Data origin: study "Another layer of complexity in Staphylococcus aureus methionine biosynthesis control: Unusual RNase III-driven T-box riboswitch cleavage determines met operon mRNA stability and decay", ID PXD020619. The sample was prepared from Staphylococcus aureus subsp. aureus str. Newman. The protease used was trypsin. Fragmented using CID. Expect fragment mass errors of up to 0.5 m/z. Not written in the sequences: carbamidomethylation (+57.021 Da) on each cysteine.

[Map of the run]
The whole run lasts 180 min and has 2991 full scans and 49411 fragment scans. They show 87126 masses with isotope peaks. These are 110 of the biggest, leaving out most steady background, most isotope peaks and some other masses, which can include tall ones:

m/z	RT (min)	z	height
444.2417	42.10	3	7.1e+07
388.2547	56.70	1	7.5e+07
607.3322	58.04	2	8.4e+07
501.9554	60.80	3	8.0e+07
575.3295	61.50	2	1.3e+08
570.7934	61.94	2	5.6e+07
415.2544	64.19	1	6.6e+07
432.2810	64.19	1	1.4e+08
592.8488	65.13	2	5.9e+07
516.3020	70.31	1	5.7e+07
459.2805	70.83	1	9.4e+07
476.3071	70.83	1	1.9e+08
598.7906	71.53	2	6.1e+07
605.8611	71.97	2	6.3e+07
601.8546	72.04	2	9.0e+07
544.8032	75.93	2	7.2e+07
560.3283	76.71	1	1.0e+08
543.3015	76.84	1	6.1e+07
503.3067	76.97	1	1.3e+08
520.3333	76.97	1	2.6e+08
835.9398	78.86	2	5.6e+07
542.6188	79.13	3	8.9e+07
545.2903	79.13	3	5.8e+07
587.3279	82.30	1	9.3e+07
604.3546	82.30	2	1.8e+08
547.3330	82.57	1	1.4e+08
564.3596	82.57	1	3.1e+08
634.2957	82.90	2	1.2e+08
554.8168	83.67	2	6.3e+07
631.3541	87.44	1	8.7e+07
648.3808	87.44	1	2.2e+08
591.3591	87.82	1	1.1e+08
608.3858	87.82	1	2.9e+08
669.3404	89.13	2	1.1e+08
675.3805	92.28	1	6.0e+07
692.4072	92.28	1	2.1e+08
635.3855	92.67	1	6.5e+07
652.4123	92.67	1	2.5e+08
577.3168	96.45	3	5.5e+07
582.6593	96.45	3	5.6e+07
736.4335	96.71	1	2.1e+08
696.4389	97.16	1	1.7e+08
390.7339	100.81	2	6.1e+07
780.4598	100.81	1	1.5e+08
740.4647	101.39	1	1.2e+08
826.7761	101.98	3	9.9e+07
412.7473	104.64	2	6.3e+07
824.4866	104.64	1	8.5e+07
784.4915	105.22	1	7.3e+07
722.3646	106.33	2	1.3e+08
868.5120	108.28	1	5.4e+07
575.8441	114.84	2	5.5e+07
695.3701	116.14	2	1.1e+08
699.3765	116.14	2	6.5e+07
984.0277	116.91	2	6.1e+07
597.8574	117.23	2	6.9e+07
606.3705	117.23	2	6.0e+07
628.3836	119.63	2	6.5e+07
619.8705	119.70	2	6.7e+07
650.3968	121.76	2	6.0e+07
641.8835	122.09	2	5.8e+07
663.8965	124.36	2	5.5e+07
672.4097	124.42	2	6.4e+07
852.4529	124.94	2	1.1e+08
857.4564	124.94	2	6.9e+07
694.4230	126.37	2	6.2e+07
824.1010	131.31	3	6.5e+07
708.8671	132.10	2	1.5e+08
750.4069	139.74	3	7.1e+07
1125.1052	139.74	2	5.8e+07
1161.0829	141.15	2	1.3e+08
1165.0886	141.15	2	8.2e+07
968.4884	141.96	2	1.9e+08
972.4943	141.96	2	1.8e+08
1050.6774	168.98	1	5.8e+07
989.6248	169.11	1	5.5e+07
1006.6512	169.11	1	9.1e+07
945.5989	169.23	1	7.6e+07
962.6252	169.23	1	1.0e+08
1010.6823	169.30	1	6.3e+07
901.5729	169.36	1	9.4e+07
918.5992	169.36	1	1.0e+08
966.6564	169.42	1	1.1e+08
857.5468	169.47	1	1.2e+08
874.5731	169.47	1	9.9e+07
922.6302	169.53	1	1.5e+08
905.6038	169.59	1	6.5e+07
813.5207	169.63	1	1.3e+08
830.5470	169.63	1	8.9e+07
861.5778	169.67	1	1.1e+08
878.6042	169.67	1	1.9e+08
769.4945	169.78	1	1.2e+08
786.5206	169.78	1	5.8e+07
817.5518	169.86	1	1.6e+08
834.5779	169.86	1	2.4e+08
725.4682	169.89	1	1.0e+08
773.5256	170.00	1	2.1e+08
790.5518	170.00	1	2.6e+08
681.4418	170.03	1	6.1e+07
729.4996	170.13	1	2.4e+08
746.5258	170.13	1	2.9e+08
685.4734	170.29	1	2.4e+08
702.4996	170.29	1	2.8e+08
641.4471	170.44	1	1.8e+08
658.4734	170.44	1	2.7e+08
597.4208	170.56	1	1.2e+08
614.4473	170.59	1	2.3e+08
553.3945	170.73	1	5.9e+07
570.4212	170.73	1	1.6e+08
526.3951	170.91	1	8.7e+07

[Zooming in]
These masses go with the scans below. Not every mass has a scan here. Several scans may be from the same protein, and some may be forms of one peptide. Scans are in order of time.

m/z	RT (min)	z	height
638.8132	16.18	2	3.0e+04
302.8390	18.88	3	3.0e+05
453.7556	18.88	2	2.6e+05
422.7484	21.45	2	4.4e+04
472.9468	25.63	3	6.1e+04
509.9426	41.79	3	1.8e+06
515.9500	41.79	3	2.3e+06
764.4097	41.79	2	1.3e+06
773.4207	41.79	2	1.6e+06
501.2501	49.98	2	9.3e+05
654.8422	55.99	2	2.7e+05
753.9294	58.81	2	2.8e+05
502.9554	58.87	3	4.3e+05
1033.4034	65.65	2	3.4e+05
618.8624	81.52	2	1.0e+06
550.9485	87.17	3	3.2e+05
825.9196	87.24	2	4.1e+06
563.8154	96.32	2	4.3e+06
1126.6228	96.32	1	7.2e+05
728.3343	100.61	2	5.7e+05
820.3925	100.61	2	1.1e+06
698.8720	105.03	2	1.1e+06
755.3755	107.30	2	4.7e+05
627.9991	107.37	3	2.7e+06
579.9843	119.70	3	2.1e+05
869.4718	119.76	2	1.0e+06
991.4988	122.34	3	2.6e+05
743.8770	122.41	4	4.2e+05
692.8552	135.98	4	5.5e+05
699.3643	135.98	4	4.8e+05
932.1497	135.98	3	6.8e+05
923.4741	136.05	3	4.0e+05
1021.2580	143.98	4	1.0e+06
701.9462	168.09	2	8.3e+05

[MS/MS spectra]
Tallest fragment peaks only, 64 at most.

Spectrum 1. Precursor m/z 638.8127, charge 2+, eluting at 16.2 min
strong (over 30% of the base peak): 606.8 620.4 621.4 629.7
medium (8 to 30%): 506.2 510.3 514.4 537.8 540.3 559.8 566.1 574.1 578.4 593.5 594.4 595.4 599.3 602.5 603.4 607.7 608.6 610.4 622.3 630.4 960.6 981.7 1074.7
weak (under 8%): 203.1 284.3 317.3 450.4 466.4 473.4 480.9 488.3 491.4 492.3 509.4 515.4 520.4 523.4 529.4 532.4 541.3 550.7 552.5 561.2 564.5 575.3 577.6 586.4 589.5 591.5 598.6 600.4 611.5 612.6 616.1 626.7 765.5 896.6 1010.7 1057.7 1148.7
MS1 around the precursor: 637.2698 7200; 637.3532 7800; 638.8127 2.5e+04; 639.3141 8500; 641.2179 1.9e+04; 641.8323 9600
Proposed sequence: GTHSELMASHAK(+8) (0.35)
Source protein: ABC transporter ATP-binding protein (NWMN_0613, A0A0H3KEV4), if the peptide is right
Annotated peaks: 450.4 [y4+], 491.4 [y9++], 559.8 [y10++], 610.4 [y11++], 629.7 [precursor-H2O++], 765.5 [y7+], 981.7 [y9+]

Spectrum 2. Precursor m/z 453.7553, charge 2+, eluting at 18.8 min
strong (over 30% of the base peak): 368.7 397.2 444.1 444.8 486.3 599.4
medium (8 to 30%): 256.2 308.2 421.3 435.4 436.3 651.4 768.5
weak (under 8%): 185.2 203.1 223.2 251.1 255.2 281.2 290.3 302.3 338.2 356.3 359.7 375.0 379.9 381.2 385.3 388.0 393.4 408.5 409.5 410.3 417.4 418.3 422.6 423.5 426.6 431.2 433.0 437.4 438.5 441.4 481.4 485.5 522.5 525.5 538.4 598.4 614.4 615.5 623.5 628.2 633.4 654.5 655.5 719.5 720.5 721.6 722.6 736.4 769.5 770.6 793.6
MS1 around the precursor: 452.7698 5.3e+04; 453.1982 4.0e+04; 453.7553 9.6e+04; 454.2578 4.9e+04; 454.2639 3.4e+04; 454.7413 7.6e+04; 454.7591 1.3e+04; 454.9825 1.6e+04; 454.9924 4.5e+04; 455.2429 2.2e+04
Proposed sequence: IGHITEAR(+10) (0.99)
Source protein: Pyridoxal 5'-phosphate synthase subunit PdxS (pdxS, A6QEH1)
Annotated peaks: 185.2 [y1+], 256.2 [y2+], 290.3 [b3-H2O+], 308.2 [b3+], 368.7 [y6++], 385.3 [y3+], 393.4 [a4+], 397.2 [y7++], 421.3 [b4+], 444.8 [precursor-H2O++], 486.3 [y4+], 522.5 [b5+], 599.4 [y5+], 633.4 [b6-H2O+], 651.4 [b6+]

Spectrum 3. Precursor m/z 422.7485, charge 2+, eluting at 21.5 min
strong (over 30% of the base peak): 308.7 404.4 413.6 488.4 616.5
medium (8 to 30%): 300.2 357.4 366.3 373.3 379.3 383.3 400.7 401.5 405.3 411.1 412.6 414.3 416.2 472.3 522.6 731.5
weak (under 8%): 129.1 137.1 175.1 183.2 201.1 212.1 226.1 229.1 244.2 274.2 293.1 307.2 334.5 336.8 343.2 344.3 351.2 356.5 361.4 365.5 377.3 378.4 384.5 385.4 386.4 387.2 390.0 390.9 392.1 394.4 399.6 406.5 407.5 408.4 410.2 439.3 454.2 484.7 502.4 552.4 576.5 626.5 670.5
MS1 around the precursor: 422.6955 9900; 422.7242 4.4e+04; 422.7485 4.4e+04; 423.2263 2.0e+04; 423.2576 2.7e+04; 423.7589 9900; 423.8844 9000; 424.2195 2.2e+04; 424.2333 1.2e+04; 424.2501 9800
Proposed sequence: LDKDVVR (0.99)
Source protein: Glutamate synthase, small subunit (gltD, A0A0H3K6D0)
Annotated peaks: 175.1 [y1+], 201.1 [a2+], 229.1 [b2+], 274.2 [y2+], 308.7 [y5++], 357.4 [b3+ or y6-H2O++], 366.3 [y6++], 373.3 [y3+], 413.6 [precursor-H2O++], 472.3 [b4+], 488.4 [y4+], 616.5 [y5+], 670.5 [b6+], 731.5 [y6+]

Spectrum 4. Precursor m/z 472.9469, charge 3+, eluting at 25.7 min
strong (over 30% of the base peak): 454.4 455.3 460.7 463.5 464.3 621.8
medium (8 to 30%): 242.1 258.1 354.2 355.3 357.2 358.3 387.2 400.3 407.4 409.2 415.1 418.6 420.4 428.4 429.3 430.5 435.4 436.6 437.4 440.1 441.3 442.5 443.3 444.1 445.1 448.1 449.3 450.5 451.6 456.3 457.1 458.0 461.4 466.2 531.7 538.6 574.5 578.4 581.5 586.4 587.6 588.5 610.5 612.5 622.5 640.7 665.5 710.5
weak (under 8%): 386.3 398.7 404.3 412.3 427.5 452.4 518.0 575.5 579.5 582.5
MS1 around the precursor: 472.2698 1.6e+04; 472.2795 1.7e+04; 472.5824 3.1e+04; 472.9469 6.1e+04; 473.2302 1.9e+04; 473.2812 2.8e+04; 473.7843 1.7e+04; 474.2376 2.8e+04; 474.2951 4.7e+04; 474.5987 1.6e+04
Proposed sequence: SSTR(+10)K(+8)EELLISK(+8) (0.99)
Source protein: Transcription termination factor Rho (rho, A0A0H3KHZ8)
Annotated peaks: 242.1 [y2+], 354.2 [b6++], 355.3 [y3+], 420.4 [y7++], 578.4 [b5+], 581.5 [y5+], 582.5 [y5+ M+1], 588.5 [b10++], 621.8 [y10++], 665.5 [y11++], 710.5 [y6+]

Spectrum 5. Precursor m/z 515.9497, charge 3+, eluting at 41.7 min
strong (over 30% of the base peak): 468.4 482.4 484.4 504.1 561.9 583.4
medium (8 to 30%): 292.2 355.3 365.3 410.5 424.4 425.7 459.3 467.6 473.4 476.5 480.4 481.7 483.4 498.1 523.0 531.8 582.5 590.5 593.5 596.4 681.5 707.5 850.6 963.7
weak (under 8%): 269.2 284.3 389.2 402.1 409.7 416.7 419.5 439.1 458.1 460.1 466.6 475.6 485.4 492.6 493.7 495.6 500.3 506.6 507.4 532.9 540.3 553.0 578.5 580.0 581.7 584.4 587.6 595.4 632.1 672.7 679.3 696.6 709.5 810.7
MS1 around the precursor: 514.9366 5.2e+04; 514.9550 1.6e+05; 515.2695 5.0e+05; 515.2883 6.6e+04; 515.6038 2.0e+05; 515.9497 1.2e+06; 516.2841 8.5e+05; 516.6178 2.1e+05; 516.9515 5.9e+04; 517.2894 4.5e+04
Proposed sequence: TK(+8)GEPGTGNIVEAVR(+10) (0.99)
Source protein: Pyridoxal 5'-phosphate synthase subunit PdxS (pdxS, A6QEH1)
Annotated peaks: 284.3 [y2+], 292.2 [y5++], 355.3 [y3+], 424.4 [b4+], 473.4 [b10-H2O++], 482.4 [b10++], 484.4 [y4+], 485.4 [y4+ M+1], 523.0 [b11-H2O++], 531.8 [b11++], 561.9 [y11++], 578.5 [b6+], 583.4 [y5+], 584.4 [y5+ M+1], 596.4 [b12++], 632.1 [b13++], 681.5 [b14++], 696.6 [y6+], 810.7 [y7+], 850.6 [b9+ or y8-NH3+], 963.7 [b10+]

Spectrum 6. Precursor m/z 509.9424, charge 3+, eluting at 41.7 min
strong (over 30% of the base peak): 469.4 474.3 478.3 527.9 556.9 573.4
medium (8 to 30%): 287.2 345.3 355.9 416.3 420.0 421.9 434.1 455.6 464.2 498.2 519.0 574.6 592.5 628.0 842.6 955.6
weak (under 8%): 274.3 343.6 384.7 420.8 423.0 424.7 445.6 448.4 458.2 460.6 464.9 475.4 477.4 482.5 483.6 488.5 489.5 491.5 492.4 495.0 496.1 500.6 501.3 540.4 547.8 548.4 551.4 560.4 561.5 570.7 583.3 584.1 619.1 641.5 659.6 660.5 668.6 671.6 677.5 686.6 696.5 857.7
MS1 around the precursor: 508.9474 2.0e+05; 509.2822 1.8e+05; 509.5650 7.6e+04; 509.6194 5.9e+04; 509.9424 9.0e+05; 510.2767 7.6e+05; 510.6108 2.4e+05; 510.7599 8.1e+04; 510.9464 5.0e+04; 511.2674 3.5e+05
Proposed sequence: TKGEPGTGNIVEAVR (0.99)
Source protein: Pyridoxal 5'-phosphate synthase subunit PdxS (pdxS, A6QEH1)
Annotated peaks: 274.3 [y2+], 287.2 [b3+], 345.3 [y3+], 355.9 [b8-H2O++], 416.3 [b4+], 421.9 [b9++], 469.4 [b10-H2O++], 474.3 [y4+], 475.4 [y4+ M+1], 478.3 [b10++], 519.0 [b11-H2O++], 527.9 [b11++], 556.9 [y11++], 573.4 [y5+], 574.6 [y5+ M+1], 592.5 [b12++], 628.0 [b13++], 677.5 [b14++], 686.6 [y6+], 842.6 [b9+], 857.7 [y8+], 955.6 [b10+]

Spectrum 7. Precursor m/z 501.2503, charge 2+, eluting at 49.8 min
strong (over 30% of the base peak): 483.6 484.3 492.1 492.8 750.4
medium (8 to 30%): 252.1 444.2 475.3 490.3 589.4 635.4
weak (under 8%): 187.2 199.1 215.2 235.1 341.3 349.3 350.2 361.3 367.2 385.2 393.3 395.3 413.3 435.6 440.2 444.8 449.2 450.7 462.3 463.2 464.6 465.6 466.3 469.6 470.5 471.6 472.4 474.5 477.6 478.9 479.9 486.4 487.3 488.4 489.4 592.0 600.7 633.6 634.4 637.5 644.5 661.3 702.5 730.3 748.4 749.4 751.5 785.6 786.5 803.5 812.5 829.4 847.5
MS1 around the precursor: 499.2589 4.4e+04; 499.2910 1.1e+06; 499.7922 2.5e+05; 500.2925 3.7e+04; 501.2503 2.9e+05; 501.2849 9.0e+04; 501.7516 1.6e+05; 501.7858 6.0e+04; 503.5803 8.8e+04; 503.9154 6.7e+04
Proposed sequence: NHDFFSVK(+8) (0.99)
Source protein: ribonucleoside-diphosphate reductase (nrdF, A0A0H3K6R4)
Annotated peaks: 235.1 [b2-NH3+], 252.1 [b2+], 350.2 [b3-NH3+], 367.2 [b3+], 444.2 [y7++], 492.1 [precursor-H2O++], 635.4 [y5+], 661.3 [b5+], 750.4 [y6+], 751.5 [y6+ M+1], 829.4 [b7-H2O+], 847.5 [b7+]

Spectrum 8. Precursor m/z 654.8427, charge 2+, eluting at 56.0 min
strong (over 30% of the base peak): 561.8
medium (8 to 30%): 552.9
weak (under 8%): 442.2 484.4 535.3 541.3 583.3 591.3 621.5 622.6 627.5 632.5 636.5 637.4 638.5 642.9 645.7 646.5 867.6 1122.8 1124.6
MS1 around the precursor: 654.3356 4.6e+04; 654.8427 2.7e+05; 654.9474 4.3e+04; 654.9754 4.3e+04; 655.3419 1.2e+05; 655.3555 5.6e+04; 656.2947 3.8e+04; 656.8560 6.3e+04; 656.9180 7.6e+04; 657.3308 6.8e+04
Compared with scan 5, the neutral mass is about 237.16 Da lighter. The peaks in common include scan 5's y4+, y5+ and y11++.
Proposed sequence: GEPGTGNIVEAVR(+10) (0.90)
Source protein: Pyridoxal 5'-phosphate synthase subunit PdxS (pdxS, A6QEH1)
Annotated peaks: 484.4 [y4+], 552.9 [y11-H2O++], 561.8 [y11++], 583.3 [y5+], 645.7 [precursor-H2O++], 867.6 [y8+], 1122.8 [y11+], 1124.6 [b12+]

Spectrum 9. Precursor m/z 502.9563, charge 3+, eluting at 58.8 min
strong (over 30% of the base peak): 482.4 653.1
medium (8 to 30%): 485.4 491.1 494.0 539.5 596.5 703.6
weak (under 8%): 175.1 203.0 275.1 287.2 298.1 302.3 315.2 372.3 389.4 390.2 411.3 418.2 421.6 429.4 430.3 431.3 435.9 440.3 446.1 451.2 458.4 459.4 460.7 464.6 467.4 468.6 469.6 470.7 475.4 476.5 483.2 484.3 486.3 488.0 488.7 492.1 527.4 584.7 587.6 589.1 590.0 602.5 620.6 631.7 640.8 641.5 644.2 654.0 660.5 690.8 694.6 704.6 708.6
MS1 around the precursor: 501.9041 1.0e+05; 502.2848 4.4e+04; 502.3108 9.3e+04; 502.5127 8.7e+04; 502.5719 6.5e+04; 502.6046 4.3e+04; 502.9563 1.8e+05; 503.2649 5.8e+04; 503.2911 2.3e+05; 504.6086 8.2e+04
Proposed sequence: TTINPTNYTLLKK (0.99)
Source protein: Uncharacterized protein (NWMN_1612, A0A0H3K914)
Annotated peaks: 203.0 [b2+], 298.1 [b3-H2O+], 484.3 [y4-NH3+], 491.1 [y8++], 527.4 [b5+], 539.5 [y9++], 596.5 [y10++], 653.1 [y11++], 703.6 [y12++]

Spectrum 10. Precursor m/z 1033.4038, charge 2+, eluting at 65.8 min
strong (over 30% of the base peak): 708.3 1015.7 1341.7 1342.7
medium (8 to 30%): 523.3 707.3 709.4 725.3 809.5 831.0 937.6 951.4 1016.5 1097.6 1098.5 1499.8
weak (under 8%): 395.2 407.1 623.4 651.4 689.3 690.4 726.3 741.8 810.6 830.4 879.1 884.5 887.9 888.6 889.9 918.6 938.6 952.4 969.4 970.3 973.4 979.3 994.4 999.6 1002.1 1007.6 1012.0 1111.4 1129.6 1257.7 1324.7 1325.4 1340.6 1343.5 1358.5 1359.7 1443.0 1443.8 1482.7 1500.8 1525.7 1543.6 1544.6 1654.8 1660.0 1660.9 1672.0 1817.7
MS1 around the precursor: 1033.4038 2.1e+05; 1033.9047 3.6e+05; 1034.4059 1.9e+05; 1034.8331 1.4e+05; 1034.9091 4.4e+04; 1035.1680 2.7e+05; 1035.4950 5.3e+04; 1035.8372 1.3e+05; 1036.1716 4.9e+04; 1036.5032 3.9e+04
Proposed sequence: CMDCGTPFCQTGQQYGR (0.99)
Source protein: Glutamate synthase, small subunit (gltD, A0A0H3K6D0)
Annotated peaks: 395.2 [y3+], 407.1 [b3+], 523.3 [y4+], 651.4 [y5+], 707.3 [b6-H2O+], 708.3 [y6+], 709.4 [y6+ M+1], 725.3 [b6+], 726.3 [b6+ M+1], 809.5 [y7+], 810.6 [y7+ M+1], 830.4 [y14++], 887.9 [y15++], 937.6 [y8+], 938.6 [y8+ M+1], 951.4 [b8-H2O+], 969.4 [b8+], 1097.6 [y9+], 1098.5 [y9+ M+1], 1111.4 [b9-H2O+], 1129.6 [b9+], 1324.7 [y11-NH3+], 1340.6 [b11-H2O+], 1341.7 [y11+], 1342.7 [y11+ M+1], 1358.5 [b11+], 1359.7 [b11+ M+1], 1482.7 [y13-NH3+], 1499.8 [y13+], 1500.8 [y13+ M+1], 1525.7 [b13-H2O+], 1543.6 [b13+], 1544.6 [b13+ M+1], 1817.7 [b15-NH3+]

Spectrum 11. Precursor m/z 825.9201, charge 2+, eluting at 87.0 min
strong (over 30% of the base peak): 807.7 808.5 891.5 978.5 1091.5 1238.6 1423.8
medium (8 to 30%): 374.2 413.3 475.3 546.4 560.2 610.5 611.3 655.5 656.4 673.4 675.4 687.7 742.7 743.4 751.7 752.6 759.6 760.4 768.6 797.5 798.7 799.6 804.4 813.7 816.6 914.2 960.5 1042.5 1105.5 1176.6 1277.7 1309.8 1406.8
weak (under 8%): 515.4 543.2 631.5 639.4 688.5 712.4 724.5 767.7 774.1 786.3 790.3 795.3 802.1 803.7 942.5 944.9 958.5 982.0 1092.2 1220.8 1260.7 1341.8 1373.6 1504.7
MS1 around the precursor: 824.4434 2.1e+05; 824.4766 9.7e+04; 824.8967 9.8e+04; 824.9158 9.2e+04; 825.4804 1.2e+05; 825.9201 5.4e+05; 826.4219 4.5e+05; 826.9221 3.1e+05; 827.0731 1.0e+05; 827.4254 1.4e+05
Proposed sequence: NINAFLSSEEATNLK (0.99)
Source protein: Uncharacterized protein (ACR79_02820, W8U6A7)
Annotated peaks: 374.2 [y3+], 413.3 [b4+], 475.3 [y4+], 543.2 [b5-NH3+], 546.4 [y5+], 560.2 [b5+], 655.5 [b6-H2O+ or y12++], 656.4 [b6-NH3+], 673.4 [b6+], 675.4 [y6+], 712.4 [y13++], 743.4 [b7-NH3+], 760.4 [b7+], 786.3 [y7-H2O+], 804.4 [y7+], 891.5 [y8+], 958.5 [b9-H2O+], 960.5 [y9-H2O+], 978.5 [y9+], 1091.5 [y10+], 1105.5 [b10+], 1176.6 [b11+], 1220.8 [y11-H2O+], 1238.6 [y11+], 1260.7 [b12-NH3+], 1277.7 [b12+], 1309.8 [y12+], 1373.6 [b13-H2O+], 1406.8 [y13-NH3+], 1423.8 [y13+], 1504.7 [b14+]

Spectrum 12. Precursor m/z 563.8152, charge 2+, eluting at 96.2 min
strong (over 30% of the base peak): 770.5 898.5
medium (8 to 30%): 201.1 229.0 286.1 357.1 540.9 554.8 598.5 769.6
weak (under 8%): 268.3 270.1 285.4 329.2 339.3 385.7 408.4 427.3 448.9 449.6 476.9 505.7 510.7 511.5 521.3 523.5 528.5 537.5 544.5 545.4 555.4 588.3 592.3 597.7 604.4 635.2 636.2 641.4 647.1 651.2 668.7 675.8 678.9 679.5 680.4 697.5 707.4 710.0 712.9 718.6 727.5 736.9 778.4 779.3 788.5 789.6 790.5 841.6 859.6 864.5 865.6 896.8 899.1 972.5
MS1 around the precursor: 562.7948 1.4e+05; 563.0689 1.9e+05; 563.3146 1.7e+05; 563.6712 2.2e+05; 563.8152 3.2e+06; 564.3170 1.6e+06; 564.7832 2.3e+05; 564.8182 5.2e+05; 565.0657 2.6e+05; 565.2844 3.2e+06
Proposed sequence: DIGAPYEILK(+8) (0.99)
Source protein: Pyridoxal 5'-phosphate synthase subunit PdxS (pdxS, A6QEH1)
Annotated peaks: 201.1 [a2+], 229.0 [b2+], 268.3 [y2+], 286.1 [b3+], 329.2 [a4+], 357.1 [b4+], 385.7 [y6++], 554.8 [precursor-H2O++], 770.5 [y6+], 898.5 [y8+]

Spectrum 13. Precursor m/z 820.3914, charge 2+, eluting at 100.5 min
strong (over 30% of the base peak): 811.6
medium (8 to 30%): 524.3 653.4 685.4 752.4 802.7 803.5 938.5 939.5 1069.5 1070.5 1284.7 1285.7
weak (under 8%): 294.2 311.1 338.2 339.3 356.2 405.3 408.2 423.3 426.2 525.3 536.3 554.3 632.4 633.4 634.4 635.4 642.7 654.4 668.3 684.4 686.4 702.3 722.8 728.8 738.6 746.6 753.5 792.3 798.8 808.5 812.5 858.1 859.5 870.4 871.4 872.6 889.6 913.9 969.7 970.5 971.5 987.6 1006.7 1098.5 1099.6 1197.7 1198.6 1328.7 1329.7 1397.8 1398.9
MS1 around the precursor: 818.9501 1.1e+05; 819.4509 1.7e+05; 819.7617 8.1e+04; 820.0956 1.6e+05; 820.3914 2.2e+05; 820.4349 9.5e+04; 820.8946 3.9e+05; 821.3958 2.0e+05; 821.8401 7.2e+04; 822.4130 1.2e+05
Proposed sequence: QNISQMWVETEFK (0.99)
Source protein: ribonucleoside-diphosphate reductase (nrdF, A0A0H3K6R4)
Annotated peaks: 294.2 [y2+], 338.2 [b3-H2O+], 339.3 [b3-NH3+], 356.2 [b3+], 423.3 [y3+], 426.2 [b4-NH3+], 524.3 [y4+], 525.3 [y4+ M+1], 554.3 [b5-NH3+], 653.4 [y5+], 654.4 [y5+ M+1], 684.4 [b6-H2O+], 685.4 [b6-NH3+], 686.4 [b6-NH3+ M+1], 702.3 [b6+], 752.4 [y6+], 753.5 [y6+ M+1], 811.6 [precursor-H2O++], 870.4 [b7-H2O+], 871.4 [b7-NH3+], 872.6 [b7-NH3+ M+1], 938.5 [y7+], 939.5 [y7+ M+1], 970.5 [b8-NH3+], 971.5 [b8-NH3+ M+1], 987.6 [b8+], 1069.5 [y8+], 1070.5 [y8+ M+1], 1098.5 [b9-H2O+], 1099.6 [b9-NH3+], 1197.7 [y9+], 1198.6 [y9+ M+1], 1284.7 [y10+], 1285.7 [y10+ M+1], 1328.7 [b11-H2O+], 1397.8 [y11+], 1398.9 [y11+ M+1]

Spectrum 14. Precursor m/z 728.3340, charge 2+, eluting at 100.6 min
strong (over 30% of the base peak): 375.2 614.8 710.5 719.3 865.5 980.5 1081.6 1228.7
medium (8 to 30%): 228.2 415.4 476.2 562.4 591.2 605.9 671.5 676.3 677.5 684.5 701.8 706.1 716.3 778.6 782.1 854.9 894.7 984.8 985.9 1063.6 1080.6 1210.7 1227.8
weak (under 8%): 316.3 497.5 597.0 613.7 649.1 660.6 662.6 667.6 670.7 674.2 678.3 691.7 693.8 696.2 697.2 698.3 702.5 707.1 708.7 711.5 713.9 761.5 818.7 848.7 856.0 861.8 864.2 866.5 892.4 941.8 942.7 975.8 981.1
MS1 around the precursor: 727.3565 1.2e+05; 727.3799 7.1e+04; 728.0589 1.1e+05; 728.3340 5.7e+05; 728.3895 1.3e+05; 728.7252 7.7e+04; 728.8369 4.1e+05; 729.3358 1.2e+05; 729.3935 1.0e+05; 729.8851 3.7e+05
Proposed sequence: NLFTDSTDFTER(+10) (0.99)
Source protein: Transcription termination factor Rho (rho, A0A0H3KHZ8)
Annotated peaks: 228.2 [b2+], 375.2 [b3+], 415.4 [y3+], 476.2 [b4+], 562.4 [y4+], 605.9 [y10-H2O++], 614.8 [y10++], 671.5 [y11++], 677.5 [y5+], 719.3 [precursor-H2O++], 778.6 [y6+], 865.5 [y7+], 980.5 [y8+], 1063.6 [y9-H2O+], 1081.6 [y9+], 1210.7 [y10-H2O+], 1228.7 [y10+]

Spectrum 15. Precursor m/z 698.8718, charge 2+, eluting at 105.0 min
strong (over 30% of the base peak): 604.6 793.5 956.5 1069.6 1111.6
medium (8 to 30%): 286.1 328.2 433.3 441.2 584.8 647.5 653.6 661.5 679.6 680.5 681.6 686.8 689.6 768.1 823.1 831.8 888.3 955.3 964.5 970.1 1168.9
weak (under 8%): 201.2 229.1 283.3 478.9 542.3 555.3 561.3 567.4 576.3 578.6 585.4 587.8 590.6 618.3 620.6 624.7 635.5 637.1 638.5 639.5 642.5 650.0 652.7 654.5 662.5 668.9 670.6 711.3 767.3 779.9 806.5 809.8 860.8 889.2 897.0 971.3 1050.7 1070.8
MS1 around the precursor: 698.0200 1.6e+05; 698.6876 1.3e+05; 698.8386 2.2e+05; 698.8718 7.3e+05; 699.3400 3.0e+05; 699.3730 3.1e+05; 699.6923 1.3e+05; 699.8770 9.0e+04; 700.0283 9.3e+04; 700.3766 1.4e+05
Proposed sequence: DIVIYPDAYSIK (0.90)
Source protein: Transcriptional regulatory protein WalR (walR, A6QD57)
Annotated peaks: 201.2 [a2+], 229.1 [b2+], 328.2 [b3+], 441.2 [b4+], 478.9 [y8++], 584.8 [y10++], 604.6 [b5+], 793.5 [y7+], 956.5 [y8+], 1050.7 [b9+], 1069.6 [y9+], 1070.8 [y9+ M+1], 1168.9 [y10+]

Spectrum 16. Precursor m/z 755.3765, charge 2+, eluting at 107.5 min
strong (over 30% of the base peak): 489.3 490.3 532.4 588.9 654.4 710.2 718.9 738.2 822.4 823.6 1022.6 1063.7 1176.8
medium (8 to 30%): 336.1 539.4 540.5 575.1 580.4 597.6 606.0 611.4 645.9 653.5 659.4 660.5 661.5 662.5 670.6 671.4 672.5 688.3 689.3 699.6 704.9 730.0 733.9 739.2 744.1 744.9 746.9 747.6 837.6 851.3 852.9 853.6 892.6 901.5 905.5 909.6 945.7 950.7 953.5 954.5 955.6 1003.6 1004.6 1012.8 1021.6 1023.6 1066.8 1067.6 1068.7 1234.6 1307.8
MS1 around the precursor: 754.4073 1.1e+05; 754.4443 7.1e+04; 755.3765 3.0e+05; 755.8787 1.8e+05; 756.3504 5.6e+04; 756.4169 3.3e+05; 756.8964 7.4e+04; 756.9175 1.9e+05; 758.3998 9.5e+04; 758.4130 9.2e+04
Proposed sequence: ESGGLLMYGIPNMK (0.90)
Source protein: Glutamate synthase, small subunit (gltD, A0A0H3K6D0)
Annotated peaks: 489.3 [y4+], 539.4 [b6-H2O+], 659.4 [y6+], 688.3 [b7+], 822.4 [y7+], 851.3 [b8+], 953.5 [y8+], 1021.6 [b10+]

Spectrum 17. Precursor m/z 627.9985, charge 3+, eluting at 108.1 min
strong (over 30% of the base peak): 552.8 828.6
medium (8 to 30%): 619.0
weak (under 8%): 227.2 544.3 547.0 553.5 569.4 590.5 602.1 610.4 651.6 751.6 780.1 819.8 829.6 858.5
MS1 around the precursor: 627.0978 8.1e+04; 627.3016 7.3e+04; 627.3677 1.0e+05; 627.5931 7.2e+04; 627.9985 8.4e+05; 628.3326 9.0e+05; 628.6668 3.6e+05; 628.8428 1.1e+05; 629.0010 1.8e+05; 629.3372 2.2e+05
Proposed sequence: MQHFTGSK(+8)EHNIR(+10)IR(+10) (0.25)
Source protein: DNA polymerase X family (polX_1, A0AAU9GG73), if the peptide is right
Annotated peaks: 544.3 [b4+], 610.4 [y10-H2O++], 619.0 [y10++], 828.6 [y6+], 829.6 [y6+ M+1]

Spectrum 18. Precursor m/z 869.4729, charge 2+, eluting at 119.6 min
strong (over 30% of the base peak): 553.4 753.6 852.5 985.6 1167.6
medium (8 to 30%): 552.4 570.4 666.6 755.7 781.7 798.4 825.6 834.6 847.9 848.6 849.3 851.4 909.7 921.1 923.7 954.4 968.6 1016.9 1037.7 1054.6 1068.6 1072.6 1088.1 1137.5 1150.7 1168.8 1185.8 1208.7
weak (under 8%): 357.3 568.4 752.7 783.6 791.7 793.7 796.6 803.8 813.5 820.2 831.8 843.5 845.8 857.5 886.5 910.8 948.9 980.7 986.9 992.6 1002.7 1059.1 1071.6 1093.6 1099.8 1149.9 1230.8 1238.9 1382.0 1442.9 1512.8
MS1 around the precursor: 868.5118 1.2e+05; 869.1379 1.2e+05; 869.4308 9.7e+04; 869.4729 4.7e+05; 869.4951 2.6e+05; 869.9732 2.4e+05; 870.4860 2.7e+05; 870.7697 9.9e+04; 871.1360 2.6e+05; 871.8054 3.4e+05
Proposed sequence: IVEEVMNAVSIPVMAK(+8) (0.99)
Source protein: Pyridoxal 5'-phosphate synthase subunit PdxS (pdxS, A6QEH1)
Annotated peaks: 357.3 [y3+], 552.4 [b5-H2O+], 553.4 [y5+], 570.4 [b5+], 666.6 [y6+], 753.6 [y7+], 798.4 [b7-NH3+], 834.6 [y8-H2O+], 852.5 [y8+], 886.5 [b8+], 923.7 [y9+], 968.6 [b9-NH3+], 985.6 [b9+], 1037.7 [y10+], 1054.6 [b10-H2O+], 1072.6 [b10+], 1150.7 [y11-H2O+], 1167.6 [b11-H2O+], 1185.8 [b11+], 1382.0 [b13+], 1512.8 [b14+]

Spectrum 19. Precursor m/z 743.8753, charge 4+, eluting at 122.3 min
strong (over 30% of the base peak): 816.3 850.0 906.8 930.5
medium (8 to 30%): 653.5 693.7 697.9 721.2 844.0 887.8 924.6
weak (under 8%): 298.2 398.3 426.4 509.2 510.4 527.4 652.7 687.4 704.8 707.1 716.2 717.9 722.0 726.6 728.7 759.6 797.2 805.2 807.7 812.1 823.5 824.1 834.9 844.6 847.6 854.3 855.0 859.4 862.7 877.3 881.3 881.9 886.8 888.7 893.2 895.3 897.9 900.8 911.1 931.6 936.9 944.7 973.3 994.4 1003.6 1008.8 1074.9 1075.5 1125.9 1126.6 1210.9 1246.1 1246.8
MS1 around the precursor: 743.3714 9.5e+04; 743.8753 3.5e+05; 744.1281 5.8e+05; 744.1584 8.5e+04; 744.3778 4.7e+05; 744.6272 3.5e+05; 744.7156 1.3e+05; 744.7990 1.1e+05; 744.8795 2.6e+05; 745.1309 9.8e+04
Proposed sequence: ALAGLTGLDTHQADDGMPLVMLHTTDLR(+10) (0.99)
Source protein: ribonucleoside-diphosphate reductase (nrdF, A0A0H3K6R4)
Annotated peaks: 298.2 [y2+], 426.4 [b5+], 509.2 [b6-H2O+], 527.4 [b6+], 653.5 [y11++], 721.2 [y19+++], 816.3 [y22+++], 844.0 [y23-H2O+++], 850.0 [y23+++], 887.8 [y24+++], 897.9 [y16++], 906.8 [y25+++]

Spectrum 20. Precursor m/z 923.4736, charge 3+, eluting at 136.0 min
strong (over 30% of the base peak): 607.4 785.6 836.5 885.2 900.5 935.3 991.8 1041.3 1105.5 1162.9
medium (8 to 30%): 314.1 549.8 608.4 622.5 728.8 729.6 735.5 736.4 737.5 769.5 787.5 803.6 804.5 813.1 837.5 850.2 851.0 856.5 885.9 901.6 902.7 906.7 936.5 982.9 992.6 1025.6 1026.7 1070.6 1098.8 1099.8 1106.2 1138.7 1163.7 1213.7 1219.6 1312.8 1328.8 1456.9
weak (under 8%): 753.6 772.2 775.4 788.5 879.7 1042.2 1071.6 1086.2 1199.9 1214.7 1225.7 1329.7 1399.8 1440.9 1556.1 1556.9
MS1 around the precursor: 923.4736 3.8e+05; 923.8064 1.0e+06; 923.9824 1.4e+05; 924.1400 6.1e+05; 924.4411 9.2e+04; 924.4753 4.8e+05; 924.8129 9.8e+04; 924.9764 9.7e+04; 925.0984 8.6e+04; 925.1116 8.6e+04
Proposed sequence: DSEIDKVLGLELGADDYVTKPFSTR (0.99)
Source protein: Transcriptional regulatory protein WalR (walR, A6QD57)
Annotated peaks: 314.1 [b3-H2O+], 549.8 [y9++], 607.4 [y5+], 608.4 [y5+ M+1], 728.8 [y13++], 735.5 [y6+], 785.6 [y14++], 787.5 [b7+], 788.5 [b7+ M+1], 813.1 [y22+++], 836.5 [y7+], 837.5 [y7+ M+1], 850.2 [y15++], 856.5 [y23+++], 885.2 [y24+++], 900.5 [b8+], 901.6 [b8+ M+1], 906.7 [y16++], 935.3 [y17++], 991.8 [y18++], 1041.3 [y19++], 1070.6 [b10+], 1071.6 [b10+ M+1], 1105.5 [y20++], 1162.9 [y21++], 1213.7 [y10+], 1214.7 [y10+ M+1], 1219.6 [y22++], 1312.8 [b12+], 1399.8 [y12+], 1440.9 [b14+]

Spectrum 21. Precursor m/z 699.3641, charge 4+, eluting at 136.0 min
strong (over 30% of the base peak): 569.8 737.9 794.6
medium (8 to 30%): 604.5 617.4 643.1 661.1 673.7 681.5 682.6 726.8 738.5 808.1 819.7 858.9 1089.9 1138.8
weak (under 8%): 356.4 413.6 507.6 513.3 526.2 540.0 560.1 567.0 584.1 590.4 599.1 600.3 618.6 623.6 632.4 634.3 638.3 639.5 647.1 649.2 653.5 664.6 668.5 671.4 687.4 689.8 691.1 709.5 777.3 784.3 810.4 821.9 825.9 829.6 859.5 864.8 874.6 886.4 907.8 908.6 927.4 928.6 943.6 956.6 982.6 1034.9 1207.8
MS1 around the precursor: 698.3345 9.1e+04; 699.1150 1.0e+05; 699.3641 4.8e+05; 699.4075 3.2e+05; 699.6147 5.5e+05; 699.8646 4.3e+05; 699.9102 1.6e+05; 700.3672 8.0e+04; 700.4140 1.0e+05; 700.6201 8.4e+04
Proposed sequence: DSEIDK(+8)VLGLELGADDYVTK(+8)PFSTR(+10) (0.99)
Source protein: Transcriptional regulatory protein WalR (walR, A6QD57)
Annotated peaks: 560.1 [b5+], 604.5 [b11++], 617.4 [y5+], 618.6 [y5+ M+1], 661.1 [b12++], 673.7 [y11++], 709.5 [y12++], 726.8 [b20+++], 737.9 [y13++], 777.3 [b7-H2O+], 794.6 [y14++], 808.1 [b22+++], 858.9 [y15++], 908.6 [b8+], 1089.9 [b20++], 1207.8 [b11+]

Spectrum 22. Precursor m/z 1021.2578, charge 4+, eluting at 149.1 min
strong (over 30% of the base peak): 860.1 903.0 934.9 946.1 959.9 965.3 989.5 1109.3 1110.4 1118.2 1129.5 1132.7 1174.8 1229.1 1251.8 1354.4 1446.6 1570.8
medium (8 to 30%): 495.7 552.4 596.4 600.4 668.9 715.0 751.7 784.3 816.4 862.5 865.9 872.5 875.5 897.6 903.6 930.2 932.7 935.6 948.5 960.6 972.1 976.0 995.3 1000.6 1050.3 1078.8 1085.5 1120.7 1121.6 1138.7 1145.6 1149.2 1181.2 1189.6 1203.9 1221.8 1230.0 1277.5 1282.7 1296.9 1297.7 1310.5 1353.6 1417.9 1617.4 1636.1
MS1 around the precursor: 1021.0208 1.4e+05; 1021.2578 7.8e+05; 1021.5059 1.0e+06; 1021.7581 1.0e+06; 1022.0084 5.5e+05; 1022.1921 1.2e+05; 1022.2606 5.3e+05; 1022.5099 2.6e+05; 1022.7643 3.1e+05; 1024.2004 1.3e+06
Proposed sequence: not identified

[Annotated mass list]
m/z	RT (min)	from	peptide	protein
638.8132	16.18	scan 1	GTHSELMASHAK(+8) (only a guess)	ABC transporter ATP-binding protein (A0A0H3KEV4), if the peptide is right
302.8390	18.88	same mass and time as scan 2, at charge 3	IGHITEAR(+10)	pdxS
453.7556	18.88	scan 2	IGHITEAR(+10)	pdxS
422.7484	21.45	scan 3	LDKDVVR	gltD
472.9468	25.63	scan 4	SSTR(+10)K(+8)EELLISK(+8)	rho
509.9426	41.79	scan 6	TKGEPGTGNIVEAVR	pdxS
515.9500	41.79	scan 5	TK(+8)GEPGTGNIVEAVR(+10)	pdxS
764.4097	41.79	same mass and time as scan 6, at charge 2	TKGEPGTGNIVEAVR	pdxS
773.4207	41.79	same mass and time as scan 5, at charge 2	TK(+8)GEPGTGNIVEAVR(+10)	pdxS
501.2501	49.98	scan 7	NHDFFSVK(+8)	nrdF
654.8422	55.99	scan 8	GEPGTGNIVEAVR(+10)	pdxS
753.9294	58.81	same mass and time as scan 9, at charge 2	TTINPTNYTLLKK	Uncharacterized protein (A0A0H3K914)
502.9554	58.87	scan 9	TTINPTNYTLLKK	Uncharacterized protein (A0A0H3K914)
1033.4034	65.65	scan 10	CMDCGTPFCQTGQQYGR	gltD
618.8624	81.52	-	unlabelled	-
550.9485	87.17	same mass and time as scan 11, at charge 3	NINAFLSSEEATNLK	Uncharacterized protein (W8U6A7)
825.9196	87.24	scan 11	NINAFLSSEEATNLK	Uncharacterized protein (W8U6A7)
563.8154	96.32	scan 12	DIGAPYEILK(+8)	pdxS
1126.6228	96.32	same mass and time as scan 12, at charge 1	DIGAPYEILK(+8)	pdxS
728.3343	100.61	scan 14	NLFTDSTDFTER(+10)	rho
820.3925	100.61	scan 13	QNISQMWVETEFK	nrdF
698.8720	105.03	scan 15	DIVIYPDAYSIK	walR
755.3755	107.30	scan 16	ESGGLLMYGIPNMK	gltD
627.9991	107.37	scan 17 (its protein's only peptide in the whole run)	MQHFTGSK(+8)EHNIR(+10)IR(+10) (only a guess)	DNA polymerase X family (A0AAU9GG73), if the peptide is right (rests on one peptide)
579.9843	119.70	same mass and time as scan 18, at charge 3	IVEEVMNAVSIPVMAK(+8)	pdxS
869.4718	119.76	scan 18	IVEEVMNAVSIPVMAK(+8)	pdxS
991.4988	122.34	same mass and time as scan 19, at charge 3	ALAGLTGLDTHQADDGMPLVMLHTTDLR(+10)	nrdF
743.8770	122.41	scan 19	ALAGLTGLDTHQADDGMPLVMLHTTDLR(+10)	nrdF
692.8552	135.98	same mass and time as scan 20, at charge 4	DSEIDKVLGLELGADDYVTKPFSTR	walR
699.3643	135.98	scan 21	DSEIDK(+8)VLGLELGADDYVTK(+8)PFSTR(+10)	walR
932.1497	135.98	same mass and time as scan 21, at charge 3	DSEIDK(+8)VLGLELGADDYVTK(+8)PFSTR(+10)	walR
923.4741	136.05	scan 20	DSEIDKVLGLELGADDYVTKPFSTR	walR
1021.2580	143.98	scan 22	unlabelled	-
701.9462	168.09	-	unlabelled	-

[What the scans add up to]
- Scans 2, 5, 6, 8, 12 and 18: 5 peptides of Pyridoxal 5'-phosphate synthase subunit PdxS (pdxS, A6QEH1). These scans cover residues 67-82, 85-92, 149-163 and 189-198 of its 295 residues.
- Scans 3, 10 and 16: 3 peptides of Glutamate synthase, small subunit (gltD, A0A0H3K6D0). These scans cover residues 46-62 and 186-206 of its 487 residues.
- Scans 4 and 14: 2 peptides of Transcription termination factor Rho (rho, A0A0H3KHZ8). These scans cover residues 372-383 and 394-405 of its 438 residues.
- Scans 7, 13 and 19: 3 peptides of ribonucleoside-diphosphate reductase (nrdF, A0A0H3K6R4). These scans cover residues 19-31, 53-80 and 293-300 of its 323 residues.
- Scans 15, 20 and 21: 2 peptides of Transcriptional regulatory protein WalR (walR, A6QD57). These scans cover residues 83-107 and 139-150 of its 233 residues.